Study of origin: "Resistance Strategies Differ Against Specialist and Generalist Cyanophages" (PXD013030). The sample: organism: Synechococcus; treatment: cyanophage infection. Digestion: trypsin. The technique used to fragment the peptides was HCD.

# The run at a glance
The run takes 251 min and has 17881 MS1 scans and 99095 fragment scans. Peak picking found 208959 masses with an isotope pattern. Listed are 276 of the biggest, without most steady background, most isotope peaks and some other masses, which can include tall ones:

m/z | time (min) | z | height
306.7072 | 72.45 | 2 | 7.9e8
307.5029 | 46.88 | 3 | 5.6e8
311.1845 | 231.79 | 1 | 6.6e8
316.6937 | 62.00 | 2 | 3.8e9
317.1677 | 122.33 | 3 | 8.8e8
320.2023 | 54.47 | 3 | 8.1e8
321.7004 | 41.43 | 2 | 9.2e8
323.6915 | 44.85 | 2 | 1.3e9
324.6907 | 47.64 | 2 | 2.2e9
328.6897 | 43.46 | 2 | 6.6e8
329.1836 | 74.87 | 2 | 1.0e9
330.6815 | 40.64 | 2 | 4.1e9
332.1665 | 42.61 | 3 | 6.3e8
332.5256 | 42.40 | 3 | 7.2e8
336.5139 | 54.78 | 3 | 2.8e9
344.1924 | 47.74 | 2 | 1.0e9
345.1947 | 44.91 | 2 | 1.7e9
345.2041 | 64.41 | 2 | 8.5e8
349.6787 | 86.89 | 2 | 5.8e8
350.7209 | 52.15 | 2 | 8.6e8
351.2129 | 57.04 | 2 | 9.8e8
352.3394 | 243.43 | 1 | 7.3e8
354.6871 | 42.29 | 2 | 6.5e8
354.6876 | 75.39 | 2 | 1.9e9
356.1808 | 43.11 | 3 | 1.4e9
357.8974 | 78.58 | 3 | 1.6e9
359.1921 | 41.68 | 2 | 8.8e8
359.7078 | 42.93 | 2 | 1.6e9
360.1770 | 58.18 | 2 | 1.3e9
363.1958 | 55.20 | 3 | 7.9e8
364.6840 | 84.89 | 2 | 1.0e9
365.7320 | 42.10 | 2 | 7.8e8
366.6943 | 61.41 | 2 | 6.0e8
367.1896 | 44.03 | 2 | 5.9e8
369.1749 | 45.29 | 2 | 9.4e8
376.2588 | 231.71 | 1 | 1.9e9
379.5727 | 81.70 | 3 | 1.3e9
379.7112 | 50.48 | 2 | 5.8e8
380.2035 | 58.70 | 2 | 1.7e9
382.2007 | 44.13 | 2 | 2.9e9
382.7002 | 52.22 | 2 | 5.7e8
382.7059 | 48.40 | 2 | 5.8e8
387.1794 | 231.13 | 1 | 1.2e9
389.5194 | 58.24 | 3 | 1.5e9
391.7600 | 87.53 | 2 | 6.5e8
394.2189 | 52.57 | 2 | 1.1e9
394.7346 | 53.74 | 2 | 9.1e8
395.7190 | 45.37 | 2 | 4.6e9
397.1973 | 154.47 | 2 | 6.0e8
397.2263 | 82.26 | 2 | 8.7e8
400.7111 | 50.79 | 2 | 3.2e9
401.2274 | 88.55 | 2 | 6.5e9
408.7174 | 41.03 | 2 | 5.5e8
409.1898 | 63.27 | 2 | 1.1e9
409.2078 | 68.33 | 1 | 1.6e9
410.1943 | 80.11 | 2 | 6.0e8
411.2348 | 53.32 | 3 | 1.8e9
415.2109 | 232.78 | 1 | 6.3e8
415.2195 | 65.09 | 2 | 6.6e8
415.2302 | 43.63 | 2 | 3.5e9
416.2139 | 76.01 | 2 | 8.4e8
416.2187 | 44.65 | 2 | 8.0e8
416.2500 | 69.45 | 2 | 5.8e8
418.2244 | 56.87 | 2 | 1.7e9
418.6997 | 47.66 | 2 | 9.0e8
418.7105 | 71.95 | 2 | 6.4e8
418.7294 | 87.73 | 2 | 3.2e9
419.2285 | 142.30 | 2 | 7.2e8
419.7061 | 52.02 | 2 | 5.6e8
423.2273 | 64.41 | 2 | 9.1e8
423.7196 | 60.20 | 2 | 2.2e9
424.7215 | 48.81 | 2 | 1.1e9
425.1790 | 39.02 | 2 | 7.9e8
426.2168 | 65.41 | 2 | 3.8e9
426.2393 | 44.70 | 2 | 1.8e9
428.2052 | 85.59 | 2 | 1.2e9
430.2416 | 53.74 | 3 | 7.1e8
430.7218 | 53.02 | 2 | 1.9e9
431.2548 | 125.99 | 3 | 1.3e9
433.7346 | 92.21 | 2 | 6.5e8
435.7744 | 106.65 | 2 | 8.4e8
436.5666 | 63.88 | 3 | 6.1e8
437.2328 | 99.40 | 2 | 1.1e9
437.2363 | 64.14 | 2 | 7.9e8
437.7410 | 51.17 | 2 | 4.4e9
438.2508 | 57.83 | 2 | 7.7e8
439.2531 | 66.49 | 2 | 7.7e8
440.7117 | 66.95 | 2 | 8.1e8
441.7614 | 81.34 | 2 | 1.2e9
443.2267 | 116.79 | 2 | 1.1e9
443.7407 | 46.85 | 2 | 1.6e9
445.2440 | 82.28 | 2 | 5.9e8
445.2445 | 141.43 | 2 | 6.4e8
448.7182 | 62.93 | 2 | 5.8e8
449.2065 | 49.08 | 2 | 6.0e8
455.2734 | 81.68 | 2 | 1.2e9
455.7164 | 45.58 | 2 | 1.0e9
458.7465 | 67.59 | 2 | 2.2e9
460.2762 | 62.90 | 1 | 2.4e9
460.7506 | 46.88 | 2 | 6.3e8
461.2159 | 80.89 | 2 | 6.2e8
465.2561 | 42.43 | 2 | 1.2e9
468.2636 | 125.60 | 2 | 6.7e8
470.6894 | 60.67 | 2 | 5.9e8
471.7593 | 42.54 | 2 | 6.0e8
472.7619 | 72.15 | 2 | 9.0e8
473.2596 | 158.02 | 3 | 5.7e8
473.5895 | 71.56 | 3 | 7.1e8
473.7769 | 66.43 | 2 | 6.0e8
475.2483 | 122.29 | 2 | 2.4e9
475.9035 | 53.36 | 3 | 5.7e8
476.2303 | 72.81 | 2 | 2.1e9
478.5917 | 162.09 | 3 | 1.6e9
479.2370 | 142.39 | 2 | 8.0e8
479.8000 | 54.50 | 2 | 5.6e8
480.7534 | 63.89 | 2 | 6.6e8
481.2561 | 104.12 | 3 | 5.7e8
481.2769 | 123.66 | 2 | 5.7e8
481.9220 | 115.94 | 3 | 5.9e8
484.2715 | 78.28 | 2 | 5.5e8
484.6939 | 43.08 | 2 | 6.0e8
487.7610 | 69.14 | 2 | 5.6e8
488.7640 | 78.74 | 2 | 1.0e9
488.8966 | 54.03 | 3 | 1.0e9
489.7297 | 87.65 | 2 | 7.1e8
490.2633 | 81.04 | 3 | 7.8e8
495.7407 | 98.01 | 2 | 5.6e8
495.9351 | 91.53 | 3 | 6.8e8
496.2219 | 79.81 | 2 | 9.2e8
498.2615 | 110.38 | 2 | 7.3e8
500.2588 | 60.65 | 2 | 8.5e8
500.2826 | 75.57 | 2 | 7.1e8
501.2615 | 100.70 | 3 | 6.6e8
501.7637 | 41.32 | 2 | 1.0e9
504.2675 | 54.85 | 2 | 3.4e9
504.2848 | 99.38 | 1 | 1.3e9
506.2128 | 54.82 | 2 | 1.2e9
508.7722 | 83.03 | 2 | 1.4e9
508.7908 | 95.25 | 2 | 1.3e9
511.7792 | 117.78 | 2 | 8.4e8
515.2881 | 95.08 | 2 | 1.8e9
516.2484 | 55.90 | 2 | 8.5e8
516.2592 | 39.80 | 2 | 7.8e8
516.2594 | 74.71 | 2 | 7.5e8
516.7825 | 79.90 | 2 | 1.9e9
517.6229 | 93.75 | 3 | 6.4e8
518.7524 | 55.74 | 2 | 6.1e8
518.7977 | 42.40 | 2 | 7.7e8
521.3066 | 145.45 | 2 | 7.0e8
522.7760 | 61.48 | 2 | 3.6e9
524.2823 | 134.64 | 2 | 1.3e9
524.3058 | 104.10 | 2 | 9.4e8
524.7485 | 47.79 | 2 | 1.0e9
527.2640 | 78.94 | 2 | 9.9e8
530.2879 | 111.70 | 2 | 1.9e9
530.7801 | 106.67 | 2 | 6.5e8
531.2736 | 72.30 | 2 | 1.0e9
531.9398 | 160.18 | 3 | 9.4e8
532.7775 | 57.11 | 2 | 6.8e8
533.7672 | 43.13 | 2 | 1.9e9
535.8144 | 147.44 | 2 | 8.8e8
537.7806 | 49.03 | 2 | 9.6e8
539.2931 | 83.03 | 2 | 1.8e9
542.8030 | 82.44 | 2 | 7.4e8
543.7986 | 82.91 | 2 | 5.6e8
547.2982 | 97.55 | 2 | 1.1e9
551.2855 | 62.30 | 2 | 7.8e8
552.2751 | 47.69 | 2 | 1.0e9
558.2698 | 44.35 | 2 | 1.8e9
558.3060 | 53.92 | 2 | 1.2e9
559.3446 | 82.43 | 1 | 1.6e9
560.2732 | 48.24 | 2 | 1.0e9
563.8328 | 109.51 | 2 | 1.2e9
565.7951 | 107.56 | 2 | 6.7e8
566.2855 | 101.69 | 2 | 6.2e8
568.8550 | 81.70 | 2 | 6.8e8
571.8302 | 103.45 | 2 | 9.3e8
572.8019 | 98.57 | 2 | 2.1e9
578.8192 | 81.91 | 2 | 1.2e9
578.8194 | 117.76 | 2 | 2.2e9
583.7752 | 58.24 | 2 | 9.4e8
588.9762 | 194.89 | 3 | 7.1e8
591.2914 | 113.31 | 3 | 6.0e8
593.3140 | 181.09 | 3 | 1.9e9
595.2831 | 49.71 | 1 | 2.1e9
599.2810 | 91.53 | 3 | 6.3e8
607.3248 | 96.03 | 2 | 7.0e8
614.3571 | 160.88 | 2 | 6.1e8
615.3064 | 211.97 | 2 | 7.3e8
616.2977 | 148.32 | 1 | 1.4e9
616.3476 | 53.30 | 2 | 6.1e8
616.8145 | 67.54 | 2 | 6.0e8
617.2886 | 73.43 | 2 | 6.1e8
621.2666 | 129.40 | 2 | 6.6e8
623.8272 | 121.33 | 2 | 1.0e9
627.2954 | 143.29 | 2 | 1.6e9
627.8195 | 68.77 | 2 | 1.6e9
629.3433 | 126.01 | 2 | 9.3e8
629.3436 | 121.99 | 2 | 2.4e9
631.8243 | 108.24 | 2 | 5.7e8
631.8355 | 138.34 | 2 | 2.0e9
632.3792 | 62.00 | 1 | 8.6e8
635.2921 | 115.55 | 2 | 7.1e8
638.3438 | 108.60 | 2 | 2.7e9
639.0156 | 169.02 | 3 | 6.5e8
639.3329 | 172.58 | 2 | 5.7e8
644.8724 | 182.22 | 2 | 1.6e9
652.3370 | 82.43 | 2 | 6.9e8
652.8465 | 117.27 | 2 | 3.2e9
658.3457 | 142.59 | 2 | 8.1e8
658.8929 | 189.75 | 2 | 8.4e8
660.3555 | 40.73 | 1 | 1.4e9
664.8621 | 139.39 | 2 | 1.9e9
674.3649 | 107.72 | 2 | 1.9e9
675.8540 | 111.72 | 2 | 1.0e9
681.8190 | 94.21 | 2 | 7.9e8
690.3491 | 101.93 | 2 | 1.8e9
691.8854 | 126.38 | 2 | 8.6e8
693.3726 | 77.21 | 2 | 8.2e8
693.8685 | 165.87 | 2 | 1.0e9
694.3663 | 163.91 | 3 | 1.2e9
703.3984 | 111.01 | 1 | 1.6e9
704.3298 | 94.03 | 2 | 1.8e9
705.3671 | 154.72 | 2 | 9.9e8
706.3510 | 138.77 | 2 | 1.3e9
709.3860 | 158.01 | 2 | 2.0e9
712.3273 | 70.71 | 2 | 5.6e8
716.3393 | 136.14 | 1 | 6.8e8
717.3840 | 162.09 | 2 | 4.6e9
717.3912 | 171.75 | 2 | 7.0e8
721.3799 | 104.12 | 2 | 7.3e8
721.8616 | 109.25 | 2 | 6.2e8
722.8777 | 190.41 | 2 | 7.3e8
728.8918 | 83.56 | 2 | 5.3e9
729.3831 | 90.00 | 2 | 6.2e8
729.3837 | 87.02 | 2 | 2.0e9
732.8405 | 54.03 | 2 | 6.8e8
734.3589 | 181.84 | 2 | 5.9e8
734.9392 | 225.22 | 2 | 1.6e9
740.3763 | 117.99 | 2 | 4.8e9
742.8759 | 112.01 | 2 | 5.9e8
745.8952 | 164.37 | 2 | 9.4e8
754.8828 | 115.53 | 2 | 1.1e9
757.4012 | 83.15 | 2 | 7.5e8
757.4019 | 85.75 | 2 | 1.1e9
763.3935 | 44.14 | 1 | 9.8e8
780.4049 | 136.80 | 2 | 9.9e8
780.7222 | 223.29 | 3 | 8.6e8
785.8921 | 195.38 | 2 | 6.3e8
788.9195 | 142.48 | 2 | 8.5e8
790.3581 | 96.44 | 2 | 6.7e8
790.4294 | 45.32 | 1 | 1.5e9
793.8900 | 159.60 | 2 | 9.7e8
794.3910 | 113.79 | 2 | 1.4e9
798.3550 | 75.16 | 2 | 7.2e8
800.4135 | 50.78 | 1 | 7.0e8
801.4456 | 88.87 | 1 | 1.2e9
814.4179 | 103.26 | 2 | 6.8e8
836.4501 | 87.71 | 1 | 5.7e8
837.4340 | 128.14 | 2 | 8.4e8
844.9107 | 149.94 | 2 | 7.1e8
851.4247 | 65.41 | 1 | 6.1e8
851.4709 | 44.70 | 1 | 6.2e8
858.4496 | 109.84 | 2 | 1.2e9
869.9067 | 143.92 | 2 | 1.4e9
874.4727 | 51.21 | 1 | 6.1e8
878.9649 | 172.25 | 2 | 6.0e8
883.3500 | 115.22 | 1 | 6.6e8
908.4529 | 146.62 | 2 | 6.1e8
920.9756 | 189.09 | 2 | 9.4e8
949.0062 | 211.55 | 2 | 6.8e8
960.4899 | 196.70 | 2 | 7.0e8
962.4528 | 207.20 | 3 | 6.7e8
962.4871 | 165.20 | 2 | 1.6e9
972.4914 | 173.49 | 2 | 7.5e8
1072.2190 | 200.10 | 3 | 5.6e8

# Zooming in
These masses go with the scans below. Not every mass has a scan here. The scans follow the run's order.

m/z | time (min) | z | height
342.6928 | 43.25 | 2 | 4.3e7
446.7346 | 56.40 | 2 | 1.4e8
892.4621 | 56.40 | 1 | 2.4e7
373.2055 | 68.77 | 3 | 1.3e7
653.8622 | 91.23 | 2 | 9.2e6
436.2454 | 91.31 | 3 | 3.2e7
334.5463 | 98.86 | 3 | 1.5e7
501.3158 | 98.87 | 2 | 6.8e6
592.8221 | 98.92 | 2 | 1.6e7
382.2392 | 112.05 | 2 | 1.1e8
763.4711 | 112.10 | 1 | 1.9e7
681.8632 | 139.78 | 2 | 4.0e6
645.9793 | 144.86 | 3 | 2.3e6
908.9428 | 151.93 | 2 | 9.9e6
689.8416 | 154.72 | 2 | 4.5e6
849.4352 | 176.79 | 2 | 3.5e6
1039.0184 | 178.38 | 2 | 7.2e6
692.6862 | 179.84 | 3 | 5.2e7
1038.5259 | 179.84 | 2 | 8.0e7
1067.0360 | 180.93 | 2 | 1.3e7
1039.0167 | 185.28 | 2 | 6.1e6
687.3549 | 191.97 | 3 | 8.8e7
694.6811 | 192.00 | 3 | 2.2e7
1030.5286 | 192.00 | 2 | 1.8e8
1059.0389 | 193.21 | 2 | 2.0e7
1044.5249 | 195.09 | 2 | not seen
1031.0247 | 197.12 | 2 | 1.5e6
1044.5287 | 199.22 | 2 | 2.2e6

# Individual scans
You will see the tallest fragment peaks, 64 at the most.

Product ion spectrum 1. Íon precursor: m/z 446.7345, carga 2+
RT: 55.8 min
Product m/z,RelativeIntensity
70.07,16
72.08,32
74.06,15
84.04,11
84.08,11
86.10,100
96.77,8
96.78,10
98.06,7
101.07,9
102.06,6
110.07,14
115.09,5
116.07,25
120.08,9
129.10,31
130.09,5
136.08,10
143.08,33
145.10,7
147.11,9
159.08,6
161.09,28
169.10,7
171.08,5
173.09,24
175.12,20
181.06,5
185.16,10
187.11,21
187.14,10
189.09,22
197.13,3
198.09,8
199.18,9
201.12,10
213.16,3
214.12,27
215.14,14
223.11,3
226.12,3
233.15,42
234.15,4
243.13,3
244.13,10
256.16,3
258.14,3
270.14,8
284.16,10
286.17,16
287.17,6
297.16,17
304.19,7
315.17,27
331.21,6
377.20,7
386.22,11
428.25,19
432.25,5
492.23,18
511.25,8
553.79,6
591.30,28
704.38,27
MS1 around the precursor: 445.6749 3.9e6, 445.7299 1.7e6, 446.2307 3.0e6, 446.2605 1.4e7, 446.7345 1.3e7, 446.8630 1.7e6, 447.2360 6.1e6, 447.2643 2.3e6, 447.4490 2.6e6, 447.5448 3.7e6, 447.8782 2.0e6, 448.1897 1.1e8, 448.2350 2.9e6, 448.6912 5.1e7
Possible peptides: {"STLVDTEK": "99%"}
Interpreted peaks: {"72.08": "V immonium", "74.06": "T immonium", "84.04": "E-H2O immonium", "84.08": "K-NH3 immonium", "86.10": "L/I immonium", "102.06": "E immonium", "129.10": "y1-H2O", "130.09": "y1-NH3", "147.11": "y1", "161.09": "a2", "171.08": "b2-H2O", "189.09": "b2", "258.14": "y2-H2O", "284.16": "b3-H2O", "377.20": "y3", "492.23": "y4", "591.30": "y5", "704.38": "y6"}

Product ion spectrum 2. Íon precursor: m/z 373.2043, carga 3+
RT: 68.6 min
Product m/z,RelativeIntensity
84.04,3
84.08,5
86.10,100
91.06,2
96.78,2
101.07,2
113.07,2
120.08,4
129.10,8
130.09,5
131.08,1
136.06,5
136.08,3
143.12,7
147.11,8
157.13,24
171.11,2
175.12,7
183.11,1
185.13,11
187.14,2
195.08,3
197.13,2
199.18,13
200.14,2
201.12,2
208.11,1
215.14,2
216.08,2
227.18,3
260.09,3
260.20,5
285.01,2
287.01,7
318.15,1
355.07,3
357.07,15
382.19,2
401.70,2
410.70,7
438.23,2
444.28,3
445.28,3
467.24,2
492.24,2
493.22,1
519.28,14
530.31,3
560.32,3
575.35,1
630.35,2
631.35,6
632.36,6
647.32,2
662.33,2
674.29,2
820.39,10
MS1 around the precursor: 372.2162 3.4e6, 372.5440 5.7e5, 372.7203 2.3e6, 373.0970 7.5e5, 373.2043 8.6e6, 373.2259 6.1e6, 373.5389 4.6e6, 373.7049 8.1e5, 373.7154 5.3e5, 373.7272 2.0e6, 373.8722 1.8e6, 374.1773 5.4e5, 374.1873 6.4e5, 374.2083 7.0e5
Possible peptides: {"IAIGTSHGAYK": "99%"}
Interpreted peaks: {"84.08": "K-NH3 immonium", "86.10": "L/I immonium", "129.10": "y1-H2O", "130.09": "y1-NH3", "136.08": "Y immonium", "143.12": "internal-IG-CO", "147.11": "y1", "157.13": "a2", "171.11": "internal-IG", "185.13": "b2", "382.19": "y7 2+", "401.70": "y8-H2O 2+", "410.70": "y8 2+", "438.23": "y4", "467.24": "y9 2+", "662.33": "y6", "820.39": "y8"}

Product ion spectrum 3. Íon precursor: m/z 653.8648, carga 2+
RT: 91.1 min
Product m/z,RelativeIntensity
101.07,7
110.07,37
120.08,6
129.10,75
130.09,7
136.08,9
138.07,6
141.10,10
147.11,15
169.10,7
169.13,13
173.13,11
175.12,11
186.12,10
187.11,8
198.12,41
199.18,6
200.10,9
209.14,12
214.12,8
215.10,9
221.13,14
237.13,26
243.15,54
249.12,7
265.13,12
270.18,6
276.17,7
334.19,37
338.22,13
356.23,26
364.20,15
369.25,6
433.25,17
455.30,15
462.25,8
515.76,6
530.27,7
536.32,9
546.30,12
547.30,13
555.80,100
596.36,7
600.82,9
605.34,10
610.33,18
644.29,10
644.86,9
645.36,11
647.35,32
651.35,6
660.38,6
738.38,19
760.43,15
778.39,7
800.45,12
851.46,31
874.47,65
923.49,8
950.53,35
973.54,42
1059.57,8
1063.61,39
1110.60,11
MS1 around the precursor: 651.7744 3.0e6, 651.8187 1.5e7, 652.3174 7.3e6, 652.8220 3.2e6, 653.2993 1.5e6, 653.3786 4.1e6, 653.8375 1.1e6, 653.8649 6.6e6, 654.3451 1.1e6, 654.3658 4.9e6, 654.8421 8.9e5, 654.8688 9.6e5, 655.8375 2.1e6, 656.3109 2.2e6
Possible peptides: {"PVHVNITGGGVTR": "99%"}
Interpreted peaks: {"110.07": "H immonium", "169.13": "a2", "175.12": "y1", "186.12": "internal-VN-CO", "209.14": "internal-VH-CO", "214.12": "internal-VN", "237.13": "internal-VH", "276.17": "y2", "334.19": "b3", "433.25": "b4", "530.27": "b5-NH3", "546.30": "y6", "547.30": "b5", "555.80": "y11 2+", "605.34": "y12 2+", "644.86": "p-H2O 2+", "645.36": "p-H2O 2+ isotope", "647.35": "y7", "660.38": "b6", "760.43": "y8", "874.47": "y9", "973.54": "y10", "1110.60": "y11"}

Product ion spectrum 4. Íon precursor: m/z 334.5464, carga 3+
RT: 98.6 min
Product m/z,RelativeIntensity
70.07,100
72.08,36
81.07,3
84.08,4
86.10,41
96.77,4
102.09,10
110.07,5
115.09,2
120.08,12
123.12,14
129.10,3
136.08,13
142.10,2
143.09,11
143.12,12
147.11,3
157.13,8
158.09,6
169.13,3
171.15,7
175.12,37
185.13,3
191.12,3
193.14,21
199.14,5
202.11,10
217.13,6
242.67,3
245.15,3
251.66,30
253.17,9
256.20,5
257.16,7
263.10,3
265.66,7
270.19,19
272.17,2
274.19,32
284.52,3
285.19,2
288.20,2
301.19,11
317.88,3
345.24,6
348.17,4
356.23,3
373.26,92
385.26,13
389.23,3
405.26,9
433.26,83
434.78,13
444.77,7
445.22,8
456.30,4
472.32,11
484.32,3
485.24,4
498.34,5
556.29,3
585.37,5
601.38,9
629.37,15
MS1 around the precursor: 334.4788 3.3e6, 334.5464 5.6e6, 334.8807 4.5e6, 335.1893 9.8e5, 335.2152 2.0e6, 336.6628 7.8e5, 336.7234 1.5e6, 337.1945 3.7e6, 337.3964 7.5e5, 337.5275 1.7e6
Possible peptides: {"IRYPVVVR": "99%"}
Interpreted peaks: {"70.07": "P immonium", "72.08": "V immonium", "86.10": "L/I immonium", "136.08": "Y immonium", "158.09": "y1-NH3", "171.15": "internal-VV-CO", "175.12": "y1", "199.14": "internal-VV", "217.13": "b3 2+", "253.17": "b2-NH3", "257.16": "y2-NH3", "265.66": "b4 2+", "270.19": "b2", "274.19": "y2", "285.19": "y5 2+", "356.23": "y3-NH3", "373.26": "y3", "405.26": "a3", "433.26": "b3", "444.77": "y7 2+", "472.32": "y4", "601.38": "a5", "629.37": "b5"}

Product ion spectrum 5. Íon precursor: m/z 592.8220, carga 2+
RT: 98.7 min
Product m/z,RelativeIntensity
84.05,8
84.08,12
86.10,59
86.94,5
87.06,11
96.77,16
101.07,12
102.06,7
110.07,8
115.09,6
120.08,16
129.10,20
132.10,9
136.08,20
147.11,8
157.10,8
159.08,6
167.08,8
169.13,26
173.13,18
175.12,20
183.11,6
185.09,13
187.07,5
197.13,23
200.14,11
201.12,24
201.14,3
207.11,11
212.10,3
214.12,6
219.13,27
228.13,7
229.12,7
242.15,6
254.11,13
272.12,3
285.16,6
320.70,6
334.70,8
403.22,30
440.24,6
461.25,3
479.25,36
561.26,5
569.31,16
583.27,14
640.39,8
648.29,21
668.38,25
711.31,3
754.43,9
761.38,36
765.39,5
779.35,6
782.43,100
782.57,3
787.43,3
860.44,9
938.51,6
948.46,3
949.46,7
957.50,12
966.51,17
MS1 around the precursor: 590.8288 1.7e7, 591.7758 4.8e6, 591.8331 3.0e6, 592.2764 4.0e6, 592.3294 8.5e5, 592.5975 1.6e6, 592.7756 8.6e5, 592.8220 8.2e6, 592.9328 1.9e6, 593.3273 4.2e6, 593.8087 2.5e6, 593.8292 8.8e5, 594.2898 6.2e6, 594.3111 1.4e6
Possible peptides: {"RIGQNVNPSSI": "99%"}
Interpreted peaks: {"84.05": "Q-NH3 immonium", "86.10": "L/I immonium", "87.06": "N immonium", "101.07": "Q immonium", "132.10": "y1", "201.12": "y2-H2O", "219.13": "y2", "254.11": "internal-PSS-H2O", "272.12": "internal-PSS", "285.16": "b5 2+", "334.70": "b6 2+", "403.22": "y4", "440.24": "b8 2+", "569.31": "b5", "640.39": "a6", "668.38": "b6", "754.43": "a7", "782.43": "b7", "938.51": "a9", "966.51": "b9"}

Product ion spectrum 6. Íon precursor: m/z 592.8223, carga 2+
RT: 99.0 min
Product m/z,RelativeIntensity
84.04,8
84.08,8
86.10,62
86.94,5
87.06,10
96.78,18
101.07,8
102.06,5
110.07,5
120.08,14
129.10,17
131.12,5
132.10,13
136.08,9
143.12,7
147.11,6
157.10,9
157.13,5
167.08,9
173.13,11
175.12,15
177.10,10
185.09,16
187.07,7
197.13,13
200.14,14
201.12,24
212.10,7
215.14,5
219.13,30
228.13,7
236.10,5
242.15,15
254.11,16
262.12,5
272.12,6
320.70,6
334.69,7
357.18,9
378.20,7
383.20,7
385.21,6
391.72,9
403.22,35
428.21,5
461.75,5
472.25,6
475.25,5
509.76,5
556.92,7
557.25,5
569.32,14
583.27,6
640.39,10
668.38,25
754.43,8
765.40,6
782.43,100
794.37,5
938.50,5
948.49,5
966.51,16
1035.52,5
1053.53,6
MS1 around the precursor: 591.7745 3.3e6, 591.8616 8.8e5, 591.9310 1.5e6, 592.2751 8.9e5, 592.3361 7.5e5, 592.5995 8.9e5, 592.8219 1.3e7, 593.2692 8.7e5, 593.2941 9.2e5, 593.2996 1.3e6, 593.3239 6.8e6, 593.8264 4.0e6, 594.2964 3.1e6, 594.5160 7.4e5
The same precursor as scan 5 and at about the same time. The peaks in common include that scan's b5, b6, b6 2+, b7, b9, y1, y2 and y4.
Possible peptides: {"RIGQNVNPSSI": "99%"}
Interpreted peaks: {"84.04": "Q-NH3 immonium", "86.10": "L/I immonium", "87.06": "N immonium", "101.07": "Q immonium", "132.10": "y1", "157.10": "internal-PS-CO", "167.08": "internal-PS-H2O", "185.09": "internal-PS", "201.12": "y2-H2O", "212.10": "internal-NP", "219.13": "y2", "254.11": "internal-PSS-H2O", "272.12": "internal-PSS", "334.69": "b6 2+", "383.20": "b7-NH3 2+", "385.21": "y4-H2O", "391.72": "b7 2+", "403.22": "y4", "475.25": "b9-NH3 2+", "569.32": "b5", "640.39": "a6", "668.38": "b6", "754.43": "a7", "765.40": "b7-NH3", "782.43": "b7", "948.49": "b9-H2O", "966.51": "b9", "1035.52": "b10-H2O", "1053.53": "b10"}

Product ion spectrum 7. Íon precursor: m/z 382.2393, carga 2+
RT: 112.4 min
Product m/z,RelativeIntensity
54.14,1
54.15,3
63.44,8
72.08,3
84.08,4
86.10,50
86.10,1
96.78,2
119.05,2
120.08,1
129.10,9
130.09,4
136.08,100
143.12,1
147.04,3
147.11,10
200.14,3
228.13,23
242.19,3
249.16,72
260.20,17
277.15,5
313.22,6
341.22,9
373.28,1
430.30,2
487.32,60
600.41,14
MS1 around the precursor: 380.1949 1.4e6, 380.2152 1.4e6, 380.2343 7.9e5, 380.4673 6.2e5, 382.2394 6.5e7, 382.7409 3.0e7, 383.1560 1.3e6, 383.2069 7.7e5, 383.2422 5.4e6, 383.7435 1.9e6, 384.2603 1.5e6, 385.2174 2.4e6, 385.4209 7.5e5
Possible peptides: {"YIGGILK": "85%", "YIGGIIK": "10%"}
These differ only by I and L, which have the same mass.
Interpreted peaks for the first candidate: {"84.08": "K-NH3 immonium", "86.10": "L/I immonium", "129.10": "y1-H2O", "130.09": "y1-NH3", "136.08": "Y immonium", "147.11": "y1", "228.13": "internal-IGG", "242.19": "y2-H2O", "249.16": "a2", "260.20": "y2", "277.15": "b2", "341.22": "internal-IGGI", "373.28": "y3", "430.30": "y4", "487.32": "y5", "600.41": "y6"}

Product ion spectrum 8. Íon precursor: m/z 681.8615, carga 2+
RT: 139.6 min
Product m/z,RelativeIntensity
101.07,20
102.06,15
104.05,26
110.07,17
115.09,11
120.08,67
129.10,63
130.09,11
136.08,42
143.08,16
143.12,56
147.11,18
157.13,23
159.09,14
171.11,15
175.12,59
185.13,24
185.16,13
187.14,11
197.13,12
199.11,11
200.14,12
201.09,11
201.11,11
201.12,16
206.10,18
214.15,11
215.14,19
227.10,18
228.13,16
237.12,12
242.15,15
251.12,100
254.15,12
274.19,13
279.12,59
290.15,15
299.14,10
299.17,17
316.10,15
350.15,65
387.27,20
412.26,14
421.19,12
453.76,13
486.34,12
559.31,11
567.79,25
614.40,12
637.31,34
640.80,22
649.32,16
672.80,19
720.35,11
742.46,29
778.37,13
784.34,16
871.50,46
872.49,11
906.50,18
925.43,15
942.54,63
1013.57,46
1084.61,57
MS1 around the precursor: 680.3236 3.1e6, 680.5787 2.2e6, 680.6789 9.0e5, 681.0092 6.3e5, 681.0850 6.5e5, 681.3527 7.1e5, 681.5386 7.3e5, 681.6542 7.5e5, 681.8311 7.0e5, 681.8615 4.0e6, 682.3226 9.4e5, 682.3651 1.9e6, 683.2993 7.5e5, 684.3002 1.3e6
Possible peptides: {"MFAAAEQQVLVR": "99%"}
Interpreted peaks: {"101.07": "Q immonium", "102.06": "E immonium", "104.05": "M immonium", "115.09": "internal-AA-CO", "120.08": "F immonium", "143.08": "internal-AA", "175.12": "y1", "200.14": "internal-QV-CO", "201.09": "internal-AE", "228.13": "internal-QV", "251.12": "a2", "274.19": "y2", "279.12": "b2", "290.15": "internal-FAA", "350.15": "b3", "387.27": "y3", "421.19": "b4", "486.34": "y4", "614.40": "y5", "742.46": "y6", "871.50": "y7", "942.54": "y8", "1013.57": "y9", "1084.61": "y10"}

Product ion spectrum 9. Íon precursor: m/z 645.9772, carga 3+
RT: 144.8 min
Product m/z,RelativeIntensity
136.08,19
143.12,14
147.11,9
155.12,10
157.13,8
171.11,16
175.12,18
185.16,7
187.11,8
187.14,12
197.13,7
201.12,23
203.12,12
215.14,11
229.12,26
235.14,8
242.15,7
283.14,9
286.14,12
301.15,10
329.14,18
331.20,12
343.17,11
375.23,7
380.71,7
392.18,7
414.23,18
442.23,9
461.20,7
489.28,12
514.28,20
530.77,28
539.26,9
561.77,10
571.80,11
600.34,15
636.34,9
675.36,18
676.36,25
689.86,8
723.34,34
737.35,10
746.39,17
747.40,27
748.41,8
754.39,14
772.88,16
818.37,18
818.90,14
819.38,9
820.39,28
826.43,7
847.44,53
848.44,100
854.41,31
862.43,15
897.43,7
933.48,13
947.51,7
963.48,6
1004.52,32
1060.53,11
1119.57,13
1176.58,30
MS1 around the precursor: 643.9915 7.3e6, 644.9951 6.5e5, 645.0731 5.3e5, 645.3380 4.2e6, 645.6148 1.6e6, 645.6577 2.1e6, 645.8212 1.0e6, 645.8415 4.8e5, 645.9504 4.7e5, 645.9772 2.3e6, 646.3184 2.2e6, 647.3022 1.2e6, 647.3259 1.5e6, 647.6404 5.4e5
Possible peptides: {"VEYVSTDDIPDEIRER": "90%"}
Interpreted peaks: {"136.08": "Y immonium", "175.12": "y1", "201.12": "a2", "229.12": "b2", "392.18": "b3", "514.28": "y8 2+", "571.80": "y9 2+", "723.34": "y12 2+", "772.88": "y13 2+", "854.41": "y14 2+", "897.43": "y7-NH3"}

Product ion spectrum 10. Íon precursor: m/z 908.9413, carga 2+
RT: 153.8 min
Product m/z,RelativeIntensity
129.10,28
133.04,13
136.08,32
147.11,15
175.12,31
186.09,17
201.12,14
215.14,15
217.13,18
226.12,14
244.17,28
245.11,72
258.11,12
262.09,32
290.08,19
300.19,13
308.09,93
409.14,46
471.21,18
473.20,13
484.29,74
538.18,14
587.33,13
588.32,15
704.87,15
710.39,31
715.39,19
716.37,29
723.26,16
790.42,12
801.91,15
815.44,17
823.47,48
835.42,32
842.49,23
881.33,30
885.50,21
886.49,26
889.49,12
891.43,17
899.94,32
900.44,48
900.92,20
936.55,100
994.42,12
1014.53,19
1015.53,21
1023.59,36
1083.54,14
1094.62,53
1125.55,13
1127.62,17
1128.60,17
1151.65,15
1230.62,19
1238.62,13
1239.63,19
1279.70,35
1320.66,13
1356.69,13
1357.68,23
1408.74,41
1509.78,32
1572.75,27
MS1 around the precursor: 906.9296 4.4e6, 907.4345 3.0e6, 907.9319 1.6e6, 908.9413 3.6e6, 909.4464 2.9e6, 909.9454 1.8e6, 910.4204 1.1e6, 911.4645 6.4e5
Possible peptides: {"VRLDPELLSAGQETC(cam)E": "99%"}
Interpreted peaks: {"133.04": "C(cam) immonium", "186.09": "internal-GQ", "201.12": "internal-LS", "258.11": "internal-QE", "262.09": "internal-TC(cam)", "290.08": "y2-H2O", "308.09": "y2", "409.14": "y3", "484.29": "b4", "538.18": "y4", "704.87": "b13 2+", "710.39": "b6", "723.26": "y6", "823.47": "b7", "835.42": "b15 2+", "881.33": "y8", "899.94": "p-H2O 2+", "900.44": "p-NH3 2+", "936.55": "b8", "994.42": "y9", "1023.59": "b9", "1094.62": "b10", "1151.65": "b11", "1279.70": "b12", "1408.74": "b13", "1509.78": "b14"}

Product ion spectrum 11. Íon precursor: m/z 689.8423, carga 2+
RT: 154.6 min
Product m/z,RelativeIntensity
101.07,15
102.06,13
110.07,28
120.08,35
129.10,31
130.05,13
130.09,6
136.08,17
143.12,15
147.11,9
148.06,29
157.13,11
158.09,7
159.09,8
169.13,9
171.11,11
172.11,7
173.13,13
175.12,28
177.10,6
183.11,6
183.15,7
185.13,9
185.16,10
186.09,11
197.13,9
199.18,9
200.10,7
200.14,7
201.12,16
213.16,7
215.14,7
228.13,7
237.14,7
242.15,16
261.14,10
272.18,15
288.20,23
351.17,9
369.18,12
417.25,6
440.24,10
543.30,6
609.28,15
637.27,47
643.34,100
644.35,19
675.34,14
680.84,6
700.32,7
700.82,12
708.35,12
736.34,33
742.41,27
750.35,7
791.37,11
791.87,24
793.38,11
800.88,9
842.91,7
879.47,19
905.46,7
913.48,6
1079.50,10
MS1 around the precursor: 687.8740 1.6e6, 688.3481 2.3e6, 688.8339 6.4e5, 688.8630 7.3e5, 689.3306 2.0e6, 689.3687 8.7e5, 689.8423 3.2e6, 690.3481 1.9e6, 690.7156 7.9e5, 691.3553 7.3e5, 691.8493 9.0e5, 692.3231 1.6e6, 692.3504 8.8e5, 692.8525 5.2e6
Possible peptides: {"(pyro)-QGLSMHVPEELR": "99%"}
Interpreted peaks: {"101.07": "Q immonium", "102.06": "E immonium", "110.07": "H immonium", "158.09": "y1-NH3", "175.12": "y1", "288.20": "y2", "351.17": "b4-H2O", "369.18": "b4", "417.25": "y3", "440.24": "y7 2+", "609.28": "a6", "637.27": "b6", "643.34": "y5", "680.84": "p-H2O 2+", "708.35": "a7", "736.34": "b7", "742.41": "y6", "879.47": "y7"}

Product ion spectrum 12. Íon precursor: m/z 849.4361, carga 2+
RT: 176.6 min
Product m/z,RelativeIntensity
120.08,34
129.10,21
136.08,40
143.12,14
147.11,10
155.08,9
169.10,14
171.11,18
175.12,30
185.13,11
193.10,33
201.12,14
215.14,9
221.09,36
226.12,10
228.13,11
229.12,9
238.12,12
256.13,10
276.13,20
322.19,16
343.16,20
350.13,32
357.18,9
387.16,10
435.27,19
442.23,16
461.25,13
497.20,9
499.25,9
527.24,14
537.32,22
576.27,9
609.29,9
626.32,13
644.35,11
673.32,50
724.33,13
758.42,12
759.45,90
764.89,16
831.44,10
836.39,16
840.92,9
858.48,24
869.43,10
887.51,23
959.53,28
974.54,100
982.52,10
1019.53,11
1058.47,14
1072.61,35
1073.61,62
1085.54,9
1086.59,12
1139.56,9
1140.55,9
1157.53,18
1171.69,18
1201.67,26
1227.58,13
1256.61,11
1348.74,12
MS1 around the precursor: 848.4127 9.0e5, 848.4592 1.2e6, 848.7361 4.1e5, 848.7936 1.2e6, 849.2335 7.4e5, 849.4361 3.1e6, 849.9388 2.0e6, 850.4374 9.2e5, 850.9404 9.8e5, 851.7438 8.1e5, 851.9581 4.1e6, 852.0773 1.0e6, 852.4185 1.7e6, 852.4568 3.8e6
Possible peptides: {"GYEFQVSQPQVIFR": "99%"}
Interpreted peaks: {"120.08": "F immonium", "136.08": "Y immonium", "175.12": "y1", "193.10": "a2", "221.09": "b2", "226.12": "internal-QP", "228.13": "internal-QV", "276.13": "internal-FQ", "322.19": "y2", "350.13": "b3", "435.27": "y3", "497.20": "b4", "724.33": "b6", "759.45": "y6", "840.92": "p-NH3 2+", "887.51": "y7", "974.54": "y8", "1073.61": "y9", "1201.67": "y10", "1348.74": "y11"}

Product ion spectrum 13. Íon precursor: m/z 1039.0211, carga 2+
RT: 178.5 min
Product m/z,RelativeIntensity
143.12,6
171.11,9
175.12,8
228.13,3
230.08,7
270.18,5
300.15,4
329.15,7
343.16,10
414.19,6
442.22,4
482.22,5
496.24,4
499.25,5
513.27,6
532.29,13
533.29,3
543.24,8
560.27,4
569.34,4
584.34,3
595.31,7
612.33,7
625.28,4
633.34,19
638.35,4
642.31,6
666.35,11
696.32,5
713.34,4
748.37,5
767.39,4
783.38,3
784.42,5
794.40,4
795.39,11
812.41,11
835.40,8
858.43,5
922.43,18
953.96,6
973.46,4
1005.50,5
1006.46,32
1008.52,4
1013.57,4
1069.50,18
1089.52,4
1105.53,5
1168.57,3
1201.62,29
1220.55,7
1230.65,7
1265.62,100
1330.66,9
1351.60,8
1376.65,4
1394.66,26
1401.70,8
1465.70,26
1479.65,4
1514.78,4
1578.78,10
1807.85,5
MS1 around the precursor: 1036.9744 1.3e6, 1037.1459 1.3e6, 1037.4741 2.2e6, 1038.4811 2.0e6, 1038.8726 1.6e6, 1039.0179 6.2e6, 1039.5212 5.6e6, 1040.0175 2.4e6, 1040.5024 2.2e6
Possible peptides: {"GIVN(deam)NLAEPVFSSDTPM(ox)IR": "70%", "GIVNN(deam)LAEPVFSSDTPM(ox)IR": "25%"}
The site of the modification is ambiguous.
Interpreted peaks for the first candidate: {"143.12": "a2", "171.11": "b2", "175.12": "y1", "228.13": "internal-NL", "230.08": "internal-N(deam)N", "270.18": "b3", "329.15": "internal-VN(deam)N", "343.16": "internal-N(deam)NL", "482.22": "b5-NH3", "499.25": "b5", "532.29": "y4", "584.34": "a6", "595.31": "b6-NH3", "612.33": "b6", "633.34": "y5", "666.35": "b7-NH3", "748.37": "y6", "784.42": "a8", "794.40": "b8-H2O", "795.39": "b8-NH3", "812.41": "b8", "835.40": "y7", "858.43": "y8-CH4SO", "922.43": "y8", "953.96": "y17 2+", "1005.50": "y9-CH4SO", "1069.50": "y9", "1168.57": "y10", "1201.62": "y11-CH4SO", "1265.62": "y11", "1330.66": "y12-CH4SO", "1376.65": "y12-H2O", "1394.66": "y12", "1401.70": "y13-CH4SO", "1465.70": "y13", "1514.78": "y14-CH4SO", "1578.78": "y14", "1807.85": "y16"}

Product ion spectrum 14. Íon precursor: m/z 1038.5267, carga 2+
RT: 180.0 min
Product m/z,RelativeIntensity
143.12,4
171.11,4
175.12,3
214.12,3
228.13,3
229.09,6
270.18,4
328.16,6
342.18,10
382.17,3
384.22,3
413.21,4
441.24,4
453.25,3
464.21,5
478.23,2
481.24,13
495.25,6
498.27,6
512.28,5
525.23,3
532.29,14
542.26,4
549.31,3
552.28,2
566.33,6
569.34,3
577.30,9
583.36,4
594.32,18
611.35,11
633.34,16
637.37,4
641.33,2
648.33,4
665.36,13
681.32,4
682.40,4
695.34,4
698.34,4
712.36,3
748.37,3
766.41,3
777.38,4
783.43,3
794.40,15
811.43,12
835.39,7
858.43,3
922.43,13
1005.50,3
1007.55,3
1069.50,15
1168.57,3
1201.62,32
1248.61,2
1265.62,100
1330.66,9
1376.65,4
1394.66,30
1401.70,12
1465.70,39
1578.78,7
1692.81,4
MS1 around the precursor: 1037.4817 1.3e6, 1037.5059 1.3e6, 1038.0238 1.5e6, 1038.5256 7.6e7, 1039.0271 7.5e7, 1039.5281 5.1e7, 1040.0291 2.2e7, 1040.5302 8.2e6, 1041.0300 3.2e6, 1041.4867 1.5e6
Possible peptides: {"GIVNNLAEPVFSSDTPM(ox)IR": "99%"}
Interpreted peaks: {"143.12": "a2", "171.11": "b2", "175.12": "y1", "214.12": "internal-VN", "228.13": "internal-NL", "229.09": "internal-NN", "270.18": "b3", "328.16": "internal-VNN", "342.18": "internal-NNL", "384.22": "b4", "441.24": "internal-IVNN", "481.24": "b5-NH3", "498.27": "b5", "532.29": "y4", "569.34": "y5-CH4SO", "583.36": "a6", "594.32": "b6-NH3", "611.35": "b6", "633.34": "y5", "665.36": "b7-NH3", "748.37": "y6", "783.43": "a8", "794.40": "b8-NH3", "811.43": "b8", "835.39": "y7", "858.43": "y8-CH4SO", "922.43": "y8", "1005.50": "y9-CH4SO", "1007.55": "b10", "1069.50": "y9", "1168.57": "y10", "1201.62": "y11-CH4SO", "1265.62": "y11", "1330.66": "y12-CH4SO", "1376.65": "y12-H2O", "1394.66": "y12", "1401.70": "y13-CH4SO", "1465.70": "y13", "1578.78": "y14"}

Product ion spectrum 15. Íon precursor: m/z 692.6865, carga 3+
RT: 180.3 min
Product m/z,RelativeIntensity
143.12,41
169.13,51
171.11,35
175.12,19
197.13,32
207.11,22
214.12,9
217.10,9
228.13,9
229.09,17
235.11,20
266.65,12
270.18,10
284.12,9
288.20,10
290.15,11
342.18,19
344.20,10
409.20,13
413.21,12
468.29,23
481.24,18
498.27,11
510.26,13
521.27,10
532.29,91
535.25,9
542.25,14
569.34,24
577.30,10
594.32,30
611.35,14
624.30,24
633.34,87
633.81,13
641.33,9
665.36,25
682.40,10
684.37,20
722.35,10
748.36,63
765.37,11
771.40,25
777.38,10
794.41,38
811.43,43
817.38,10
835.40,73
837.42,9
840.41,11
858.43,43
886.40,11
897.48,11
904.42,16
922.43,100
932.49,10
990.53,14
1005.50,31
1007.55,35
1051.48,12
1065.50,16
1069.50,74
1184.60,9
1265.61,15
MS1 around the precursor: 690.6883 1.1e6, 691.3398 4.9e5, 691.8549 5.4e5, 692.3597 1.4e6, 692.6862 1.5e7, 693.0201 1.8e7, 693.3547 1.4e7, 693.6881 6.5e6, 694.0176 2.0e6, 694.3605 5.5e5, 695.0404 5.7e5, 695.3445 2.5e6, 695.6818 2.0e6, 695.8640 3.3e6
Same neutral mass as scan 14, at another charge and at about the same time. Recurring here: scan 14's y1, y4, y5, y6, y7, y8, y9 and y11.
Possible peptides: {"GIVNNLAEPVFSSDTPM(ox)IR": "99%"}
Interpreted peaks: {"143.12": "a2", "169.13": "internal-PV-CO", "171.11": "b2", "175.12": "y1", "197.13": "internal-PV", "207.11": "internal-FS-CO", "214.12": "internal-VN", "217.10": "internal-FS-H2O", "228.13": "internal-NL", "229.09": "internal-NN", "235.11": "internal-FS", "266.65": "y4 2+", "270.18": "b3", "288.20": "y2", "342.18": "internal-NNL", "344.20": "internal-PVF", "409.20": "y7-H2O 2+", "413.21": "internal-NNLA", "468.29": "y4-CH4SO", "481.24": "b5-NH3", "498.27": "b5", "532.29": "y4", "535.25": "y9 2+", "569.34": "y5-CH4SO", "594.32": "b6-NH3", "611.35": "b6", "624.30": "y11-H2O 2+", "633.34": "y5", "665.36": "b7-NH3", "684.37": "y6-CH4SO", "748.36": "y6", "771.40": "y7-CH4SO", "794.41": "b8-NH3", "811.43": "b8", "817.38": "y7-H2O", "835.40": "y7", "858.43": "y8-CH4SO", "904.42": "y8-H2O", "922.43": "y8", "990.53": "b10-NH3", "1005.50": "y9-CH4SO", "1007.55": "b10", "1051.48": "y9-H2O", "1069.50": "y9", "1265.61": "y11"}

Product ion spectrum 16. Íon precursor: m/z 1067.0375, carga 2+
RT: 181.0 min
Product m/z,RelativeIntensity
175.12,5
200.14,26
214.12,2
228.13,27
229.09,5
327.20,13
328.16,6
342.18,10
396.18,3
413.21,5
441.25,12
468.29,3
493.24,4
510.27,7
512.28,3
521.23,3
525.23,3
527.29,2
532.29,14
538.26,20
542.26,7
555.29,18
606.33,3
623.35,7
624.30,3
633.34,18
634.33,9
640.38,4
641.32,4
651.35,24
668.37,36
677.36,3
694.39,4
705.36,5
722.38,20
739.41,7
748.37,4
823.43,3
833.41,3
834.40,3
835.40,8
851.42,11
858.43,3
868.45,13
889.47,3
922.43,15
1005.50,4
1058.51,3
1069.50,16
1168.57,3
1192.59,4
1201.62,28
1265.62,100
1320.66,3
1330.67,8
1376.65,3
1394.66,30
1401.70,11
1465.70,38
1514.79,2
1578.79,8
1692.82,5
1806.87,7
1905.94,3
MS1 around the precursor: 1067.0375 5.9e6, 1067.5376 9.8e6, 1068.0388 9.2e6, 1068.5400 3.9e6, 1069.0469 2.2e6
Against scan 14, the neutral mass is about 57.02 Da heavier. The peaks in common include that scan's y7, y8, y9, y10, y11, y12, y13 and y14. Shifted by that mass: that scan's b2 to 228.13, b3 to 327.20, b4 to 441.25, b5 to 555.29, b6 to 668.37.
Possible peptides: {"(cam)-GIVNNLAEPVFSSDTPM(ox)IR": "60%"}
Interpreted peaks: {"175.12": "y1", "200.14": "a2", "214.12": "internal-VN", "228.13": "b2", "229.09": "internal-NN", "327.20": "b3", "328.16": "internal-VNN", "342.18": "internal-NNL", "441.25": "b4", "468.29": "y4-CH4SO", "527.29": "a5", "532.29": "y4", "538.26": "b5-NH3", "555.29": "b5", "624.30": "y11-H2O 2+", "633.34": "y5", "640.38": "a6", "651.35": "b6-NH3", "668.37": "b6", "722.38": "b7-NH3", "739.41": "b7", "748.37": "y6", "835.40": "y7", "851.42": "b8-NH3", "858.43": "y8-CH4SO", "868.45": "b8", "922.43": "y8", "1005.50": "y9-CH4SO", "1058.51": "p-NH3 2+", "1069.50": "y9", "1168.57": "y10", "1201.62": "y11-CH4SO", "1265.62": "y11", "1330.67": "y12-CH4SO", "1376.65": "y12-H2O", "1394.66": "y12", "1401.70": "y13-CH4SO", "1465.70": "y13", "1514.79": "y14-CH4SO", "1578.79": "y14", "1692.82": "y15", "1806.87": "y16", "1905.94": "y17"}

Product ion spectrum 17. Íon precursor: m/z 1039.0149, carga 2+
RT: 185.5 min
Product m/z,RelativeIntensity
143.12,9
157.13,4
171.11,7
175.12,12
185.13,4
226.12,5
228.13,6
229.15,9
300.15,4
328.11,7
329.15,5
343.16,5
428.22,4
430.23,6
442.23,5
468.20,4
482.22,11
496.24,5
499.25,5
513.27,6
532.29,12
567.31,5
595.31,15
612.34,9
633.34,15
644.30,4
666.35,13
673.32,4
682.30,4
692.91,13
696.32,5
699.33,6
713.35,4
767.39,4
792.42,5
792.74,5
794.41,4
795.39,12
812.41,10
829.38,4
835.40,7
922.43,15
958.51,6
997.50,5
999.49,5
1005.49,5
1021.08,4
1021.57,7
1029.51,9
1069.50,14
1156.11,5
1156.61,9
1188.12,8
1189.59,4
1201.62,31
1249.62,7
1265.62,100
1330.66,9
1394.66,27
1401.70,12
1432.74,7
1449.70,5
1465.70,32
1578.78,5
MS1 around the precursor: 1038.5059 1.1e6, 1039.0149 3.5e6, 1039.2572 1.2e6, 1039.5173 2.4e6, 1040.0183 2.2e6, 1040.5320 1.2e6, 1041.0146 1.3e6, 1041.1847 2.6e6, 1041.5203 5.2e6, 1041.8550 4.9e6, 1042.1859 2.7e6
Relative to scan 14, the neutral mass is about 0.98 Da heavier. The peaks in common include that scan's y5, y7, y8, y9, y11, y12, y13 and y14. Shifted by that mass: that scan's b5 to 499.25, b6 to 612.34, b8 to 812.41.
Possible peptides: {"GIVN(deam)NLAEPVFSSDTPM(ox)IR": "70%", "GIVNN(deam)LAEPVFSSDTPM(ox)IR": "20%"}
The site of the modification is ambiguous.
Interpreted peaks for the first candidate: {"143.12": "a2", "157.13": "internal-LA-CO", "171.11": "b2", "175.12": "y1", "185.13": "internal-LA", "228.13": "internal-NL", "329.15": "internal-VN(deam)N", "343.16": "internal-N(deam)NL", "428.22": "internal-NLAE", "482.22": "b5-NH3", "499.25": "b5", "532.29": "y4", "595.31": "b6-NH3", "612.34": "b6", "633.34": "y5", "666.35": "b7-NH3", "794.41": "b8-H2O", "795.39": "b8-NH3", "812.41": "b8", "835.40": "y7", "922.43": "y8", "1005.49": "y9-CH4SO", "1069.50": "y9", "1201.62": "y11-CH4SO", "1265.62": "y11", "1330.66": "y12-CH4SO", "1394.66": "y12", "1401.70": "y13-CH4SO", "1465.70": "y13", "1578.78": "y14"}

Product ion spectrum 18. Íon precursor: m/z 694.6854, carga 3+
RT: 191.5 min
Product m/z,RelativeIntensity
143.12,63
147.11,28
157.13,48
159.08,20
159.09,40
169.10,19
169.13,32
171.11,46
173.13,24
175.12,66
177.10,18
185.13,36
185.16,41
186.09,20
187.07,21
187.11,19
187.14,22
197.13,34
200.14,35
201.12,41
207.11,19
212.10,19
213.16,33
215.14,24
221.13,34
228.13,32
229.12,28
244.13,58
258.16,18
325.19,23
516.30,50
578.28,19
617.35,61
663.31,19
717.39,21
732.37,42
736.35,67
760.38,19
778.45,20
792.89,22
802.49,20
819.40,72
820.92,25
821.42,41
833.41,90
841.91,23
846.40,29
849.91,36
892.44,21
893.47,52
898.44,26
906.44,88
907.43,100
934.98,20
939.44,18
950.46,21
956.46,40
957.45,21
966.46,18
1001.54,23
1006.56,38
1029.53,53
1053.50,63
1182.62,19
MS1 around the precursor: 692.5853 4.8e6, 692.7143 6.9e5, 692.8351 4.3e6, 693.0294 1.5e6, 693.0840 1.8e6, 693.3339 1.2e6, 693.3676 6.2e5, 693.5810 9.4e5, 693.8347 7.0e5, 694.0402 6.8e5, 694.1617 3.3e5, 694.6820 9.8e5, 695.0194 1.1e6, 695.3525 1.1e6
Possible peptides: {"GIVNNLAEPVFSSDTPMIR, carrying a sodium ion in place of a proton (+21.982 Da) at an undetermined site": "90%"}
Interpreted peaks: {"143.12": "a2", "171.11": "b2", "175.12": "y1", "516.30": "y4", "617.35": "y5", "732.37": "y6", "736.35": "y13 2+", "792.89": "y14 2+", "819.40": "y7", "833.41": "b8", "849.91": "y15 2+", "906.44": "y8", "907.43": "y8 isotope", "956.46": "y17 2+", "1001.54": "a10", "1029.53": "b10", "1053.50": "y9"}

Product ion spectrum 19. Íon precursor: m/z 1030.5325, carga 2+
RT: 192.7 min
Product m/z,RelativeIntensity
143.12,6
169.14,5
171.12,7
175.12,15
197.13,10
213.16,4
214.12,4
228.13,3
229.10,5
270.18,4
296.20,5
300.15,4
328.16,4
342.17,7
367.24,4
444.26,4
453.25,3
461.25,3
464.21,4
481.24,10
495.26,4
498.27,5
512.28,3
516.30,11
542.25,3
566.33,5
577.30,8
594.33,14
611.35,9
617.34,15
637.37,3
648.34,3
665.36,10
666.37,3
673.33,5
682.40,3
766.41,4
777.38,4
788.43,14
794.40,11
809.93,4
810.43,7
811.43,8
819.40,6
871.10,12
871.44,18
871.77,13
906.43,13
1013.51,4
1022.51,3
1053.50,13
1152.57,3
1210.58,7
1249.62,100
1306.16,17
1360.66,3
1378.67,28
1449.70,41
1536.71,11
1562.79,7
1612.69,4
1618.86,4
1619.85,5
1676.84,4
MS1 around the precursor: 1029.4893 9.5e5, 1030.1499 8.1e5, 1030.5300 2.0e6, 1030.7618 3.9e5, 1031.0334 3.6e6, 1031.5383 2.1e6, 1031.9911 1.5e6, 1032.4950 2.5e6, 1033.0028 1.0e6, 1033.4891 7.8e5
Against scan 15, this peptide measures about 15.99 Da lighter. Shared peaks include scan 15's b2, b3, b5, b6, b8 and y1. Moved by the same mass: that scan's y4 to 516.30, y5 to 617.34, y7 to 819.40, y8 to 906.43, y9 to 1053.50.
Possible peptides: {"GIVNNLAEPVFSSDTPMIR": "99%"}
Interpreted peaks: {"143.12": "a2", "171.12": "b2", "175.12": "y1", "213.16": "internal-IV", "214.12": "internal-VN", "228.13": "internal-NL", "270.18": "b3", "328.16": "internal-VNN", "342.17": "internal-NNL", "481.24": "b5-NH3", "498.27": "b5", "516.30": "y4", "594.33": "b6-NH3", "611.35": "b6", "617.34": "y5", "665.36": "b7-NH3", "682.40": "b7", "794.40": "b8-NH3", "811.43": "b8", "819.40": "y7", "906.43": "y8", "1053.50": "y9", "1152.57": "y10", "1249.62": "y11", "1360.66": "y12-H2O", "1378.67": "y12", "1449.70": "y13", "1562.79": "y14", "1676.84": "y15"}

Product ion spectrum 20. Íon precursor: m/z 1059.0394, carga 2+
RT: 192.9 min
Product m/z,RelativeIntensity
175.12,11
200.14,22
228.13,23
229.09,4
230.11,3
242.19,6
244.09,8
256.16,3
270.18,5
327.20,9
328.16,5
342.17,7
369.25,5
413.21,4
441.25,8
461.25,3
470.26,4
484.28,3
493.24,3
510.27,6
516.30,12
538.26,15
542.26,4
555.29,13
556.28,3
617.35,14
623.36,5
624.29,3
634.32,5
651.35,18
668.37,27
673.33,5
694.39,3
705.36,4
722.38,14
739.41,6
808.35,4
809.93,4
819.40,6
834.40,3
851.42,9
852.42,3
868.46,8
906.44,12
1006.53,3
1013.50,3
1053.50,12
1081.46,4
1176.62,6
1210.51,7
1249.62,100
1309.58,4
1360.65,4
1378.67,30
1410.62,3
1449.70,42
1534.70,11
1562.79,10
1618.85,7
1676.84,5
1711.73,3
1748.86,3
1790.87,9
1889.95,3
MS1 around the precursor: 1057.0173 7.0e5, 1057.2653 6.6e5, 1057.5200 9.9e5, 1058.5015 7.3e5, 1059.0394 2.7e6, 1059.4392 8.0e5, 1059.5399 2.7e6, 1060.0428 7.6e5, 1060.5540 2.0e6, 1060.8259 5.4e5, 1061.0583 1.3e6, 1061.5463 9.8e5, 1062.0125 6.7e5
Compared with scan 19, this peptide measures about 57.01 Da heavier. The peaks in common include scan 19's y7, y8, y9, y11, y12, y13, y14 and y15. Moved by the same mass: scan 19's b2 to 228.13, b3 to 327.20, b5 to 555.29, b6 to 668.37, b7 to 739.41.
Possible peptides: {"(cam)-GIVNNLAEPVFSSDTPMIR": "50%"}
Interpreted peaks: {"175.12": "y1", "200.14": "a2", "228.13": "b2", "229.09": "internal-NN", "327.20": "b3", "328.16": "internal-VNN", "342.17": "internal-NNL", "441.25": "b4", "516.30": "y4", "538.26": "b5-NH3", "555.29": "b5", "617.35": "y5", "651.35": "b6-NH3", "668.37": "b6", "722.38": "b7-NH3", "739.41": "b7", "819.40": "y7", "851.42": "b8-NH3", "868.46": "b8", "906.44": "y8", "1053.50": "y9", "1249.62": "y11", "1360.65": "y12-H2O", "1378.67": "y12", "1449.70": "y13", "1562.79": "y14", "1676.84": "y15", "1790.87": "y16", "1889.95": "y17"}

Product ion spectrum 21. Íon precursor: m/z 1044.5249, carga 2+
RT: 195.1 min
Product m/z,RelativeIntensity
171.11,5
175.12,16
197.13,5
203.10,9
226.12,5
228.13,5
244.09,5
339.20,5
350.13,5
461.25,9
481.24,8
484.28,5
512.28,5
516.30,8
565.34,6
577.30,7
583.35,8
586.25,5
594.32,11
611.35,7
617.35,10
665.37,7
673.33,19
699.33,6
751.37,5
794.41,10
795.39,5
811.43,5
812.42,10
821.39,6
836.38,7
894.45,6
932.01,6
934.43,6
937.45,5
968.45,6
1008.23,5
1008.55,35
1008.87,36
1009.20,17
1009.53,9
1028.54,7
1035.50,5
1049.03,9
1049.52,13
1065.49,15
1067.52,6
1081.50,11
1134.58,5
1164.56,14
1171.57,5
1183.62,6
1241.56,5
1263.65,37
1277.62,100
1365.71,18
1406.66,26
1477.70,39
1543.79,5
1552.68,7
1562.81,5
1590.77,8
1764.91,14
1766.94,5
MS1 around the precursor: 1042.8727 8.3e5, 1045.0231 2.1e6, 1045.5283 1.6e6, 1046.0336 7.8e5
Possible peptides: {"GIVNNLAEPVFS(fo)SDTPMIR": "45%", "GIVNNLAEPVFSS(fo)DTPMIR": "45%"}
The site of the modification is ambiguous.
Interpreted peaks for the first candidate: {"171.11": "b2", "175.12": "y1", "350.13": "internal-FS(fo)S", "481.24": "b5-NH3", "516.30": "y4", "594.32": "b6-NH3", "611.35": "b6", "617.35": "y5", "794.41": "b8-NH3", "811.43": "b8", "934.43": "y8", "1081.50": "y9", "1277.62": "y11", "1406.66": "y12", "1477.70": "y13", "1590.77": "y14"}

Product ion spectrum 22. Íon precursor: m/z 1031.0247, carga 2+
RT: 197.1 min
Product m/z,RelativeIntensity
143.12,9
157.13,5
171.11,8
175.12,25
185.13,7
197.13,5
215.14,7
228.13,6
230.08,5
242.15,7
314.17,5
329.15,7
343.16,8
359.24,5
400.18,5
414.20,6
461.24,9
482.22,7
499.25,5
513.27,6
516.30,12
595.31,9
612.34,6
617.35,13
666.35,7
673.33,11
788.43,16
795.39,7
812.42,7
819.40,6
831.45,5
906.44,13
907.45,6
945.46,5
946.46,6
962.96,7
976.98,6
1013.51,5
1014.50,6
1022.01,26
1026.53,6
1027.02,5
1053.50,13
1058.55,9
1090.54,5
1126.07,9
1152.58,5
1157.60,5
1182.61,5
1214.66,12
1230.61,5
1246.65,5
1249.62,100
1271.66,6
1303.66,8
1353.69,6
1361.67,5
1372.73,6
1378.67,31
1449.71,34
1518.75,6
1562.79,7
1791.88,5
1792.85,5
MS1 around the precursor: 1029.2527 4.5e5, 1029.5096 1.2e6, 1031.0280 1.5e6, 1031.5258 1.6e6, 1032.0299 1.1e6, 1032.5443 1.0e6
Compared with scan 19, the neutral mass is about 0.98 Da heavier. Recurring here: scan 19's y7, y8, y9, y10, y11, y12, y13 and y14. Shifted by that mass: scan 19's b5 to 499.25, b8 to 812.42.
Possible peptides: {"GIVN(deam)NLAEPVFSSDTPMIR": "70%", "GIVNN(deam)LAEPVFSSDTPMIR": "25%"}
The site of the modification is ambiguous.
Interpreted peaks for the first candidate: {"143.12": "a2", "157.13": "internal-LA-CO", "171.11": "b2", "175.12": "y1", "185.13": "internal-LA", "197.13": "internal-PV", "228.13": "internal-NL", "230.08": "internal-N(deam)N", "314.17": "internal-LAE", "329.15": "internal-VN(deam)N", "343.16": "internal-N(deam)NL", "414.20": "internal-N(deam)NLA", "482.22": "b5-NH3", "499.25": "b5", "516.30": "y4", "595.31": "b6-NH3", "617.35": "y5", "666.35": "b7-NH3", "795.39": "b8-NH3", "812.42": "b8", "819.40": "y7", "906.44": "y8", "1022.01": "p-H2O 2+", "1053.50": "y9", "1152.58": "y10", "1249.62": "y11", "1378.67": "y12", "1449.71": "y13", "1562.79": "y14"}

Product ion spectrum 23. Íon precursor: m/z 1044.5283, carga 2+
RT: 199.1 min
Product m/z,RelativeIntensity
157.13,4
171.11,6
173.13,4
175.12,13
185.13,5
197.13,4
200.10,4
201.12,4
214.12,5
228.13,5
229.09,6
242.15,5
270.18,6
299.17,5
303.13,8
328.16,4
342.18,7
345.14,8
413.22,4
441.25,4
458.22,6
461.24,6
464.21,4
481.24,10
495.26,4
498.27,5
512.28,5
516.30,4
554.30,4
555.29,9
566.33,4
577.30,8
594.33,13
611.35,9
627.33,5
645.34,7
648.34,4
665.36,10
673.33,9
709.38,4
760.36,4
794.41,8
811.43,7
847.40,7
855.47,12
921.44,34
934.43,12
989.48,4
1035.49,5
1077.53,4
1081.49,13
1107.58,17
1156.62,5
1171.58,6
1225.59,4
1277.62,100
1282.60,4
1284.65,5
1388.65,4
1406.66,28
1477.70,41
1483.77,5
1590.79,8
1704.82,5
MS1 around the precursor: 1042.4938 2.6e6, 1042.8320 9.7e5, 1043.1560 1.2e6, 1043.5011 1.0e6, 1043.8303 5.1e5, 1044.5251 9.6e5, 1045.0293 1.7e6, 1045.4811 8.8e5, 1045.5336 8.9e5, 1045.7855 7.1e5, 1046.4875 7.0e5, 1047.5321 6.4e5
Relative to scan 19, this peptide measures about 27.99 Da heavier. Shared peaks include that scan's b2, b3, b5, b6, b8, y1 and y4. Shifted by that mass: scan 19's y5 to 645.34, y7 to 847.40, y8 to 934.43, y9 to 1081.49, y11 to 1277.62.
Possible peptides: {"GIVNNLAEPVFSSDT(fo)PMIR": "90%"}
Interpreted peaks: {"157.13": "internal-LA-CO", "171.11": "b2", "175.12": "y1", "185.13": "internal-LA", "197.13": "internal-PV", "214.12": "internal-VN", "228.13": "internal-NL", "229.09": "internal-NN", "270.18": "b3", "299.17": "internal-NLA", "328.16": "internal-VNN", "342.18": "internal-NNL", "413.22": "internal-NNLA", "441.25": "internal-IVNN", "481.24": "b5-NH3", "498.27": "b5", "516.30": "y4", "594.33": "b6-NH3", "611.35": "b6", "627.33": "y5-H2O", "645.34": "y5", "665.36": "b7-NH3", "760.36": "y6", "794.41": "b8-NH3", "811.43": "b8", "847.40": "y7", "934.43": "y8", "1081.49": "y9", "1277.62": "y11", "1388.65": "y12-H2O", "1406.66": "y12", "1477.70": "y13", "1590.79": "y14", "1704.82": "y15"}

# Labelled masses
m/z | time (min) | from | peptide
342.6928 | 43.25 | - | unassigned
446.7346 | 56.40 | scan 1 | STLVDTEK
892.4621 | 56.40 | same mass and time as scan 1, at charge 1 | STLVDTEK
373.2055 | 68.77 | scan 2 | IAIGTSHGAYK
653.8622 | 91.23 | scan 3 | PVHVNITGGGVTR
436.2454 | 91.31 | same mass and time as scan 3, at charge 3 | PVHVNITGGGVTR
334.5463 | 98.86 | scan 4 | IRYPVVVR
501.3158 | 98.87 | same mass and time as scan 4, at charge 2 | IRYPVVVR
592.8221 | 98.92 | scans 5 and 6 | RIGQNVNPSSI
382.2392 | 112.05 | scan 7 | YIGGILK
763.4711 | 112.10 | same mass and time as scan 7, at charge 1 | YIGGILK
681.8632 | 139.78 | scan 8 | MFAAAEQQVLVR
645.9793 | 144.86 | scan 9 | VEYVSTDDIPDEIRER
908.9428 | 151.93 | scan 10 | VRLDPELLSAGQETC(cam)E
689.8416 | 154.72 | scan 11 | (pyro)-QGLSMHVPEELR
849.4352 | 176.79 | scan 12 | GYEFQVSQPQVIFR
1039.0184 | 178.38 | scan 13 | GIVN(deam)NLAEPVFSSDTPM(ox)IR (site uncertain)
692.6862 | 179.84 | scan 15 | GIVNNLAEPVFSSDTPM(ox)IR
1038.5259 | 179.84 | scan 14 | GIVNNLAEPVFSSDTPM(ox)IR
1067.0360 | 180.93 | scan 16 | (cam)-GIVNNLAEPVFSSDTPM(ox)IR (uncertain)
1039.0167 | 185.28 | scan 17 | GIVN(deam)NLAEPVFSSDTPM(ox)IR (site uncertain)
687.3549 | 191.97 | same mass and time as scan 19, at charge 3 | GIVNNLAEPVFSSDTPMIR
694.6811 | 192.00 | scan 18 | GIVNNLAEPVFSSDTPMIR and a sodium ion in place of a proton (+21.982 Da), position not fixed by the fragments
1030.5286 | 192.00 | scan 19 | GIVNNLAEPVFSSDTPMIR
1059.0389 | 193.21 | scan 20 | (cam)-GIVNNLAEPVFSSDTPMIR (uncertain)
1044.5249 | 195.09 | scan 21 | GIVNNLAEPVFS(fo)SDTPMIR (site uncertain)
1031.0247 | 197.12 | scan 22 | GIVN(deam)NLAEPVFSSDTPMIR (site uncertain)
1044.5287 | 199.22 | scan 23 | GIVNNLAEPVFSSDT(fo)PMIR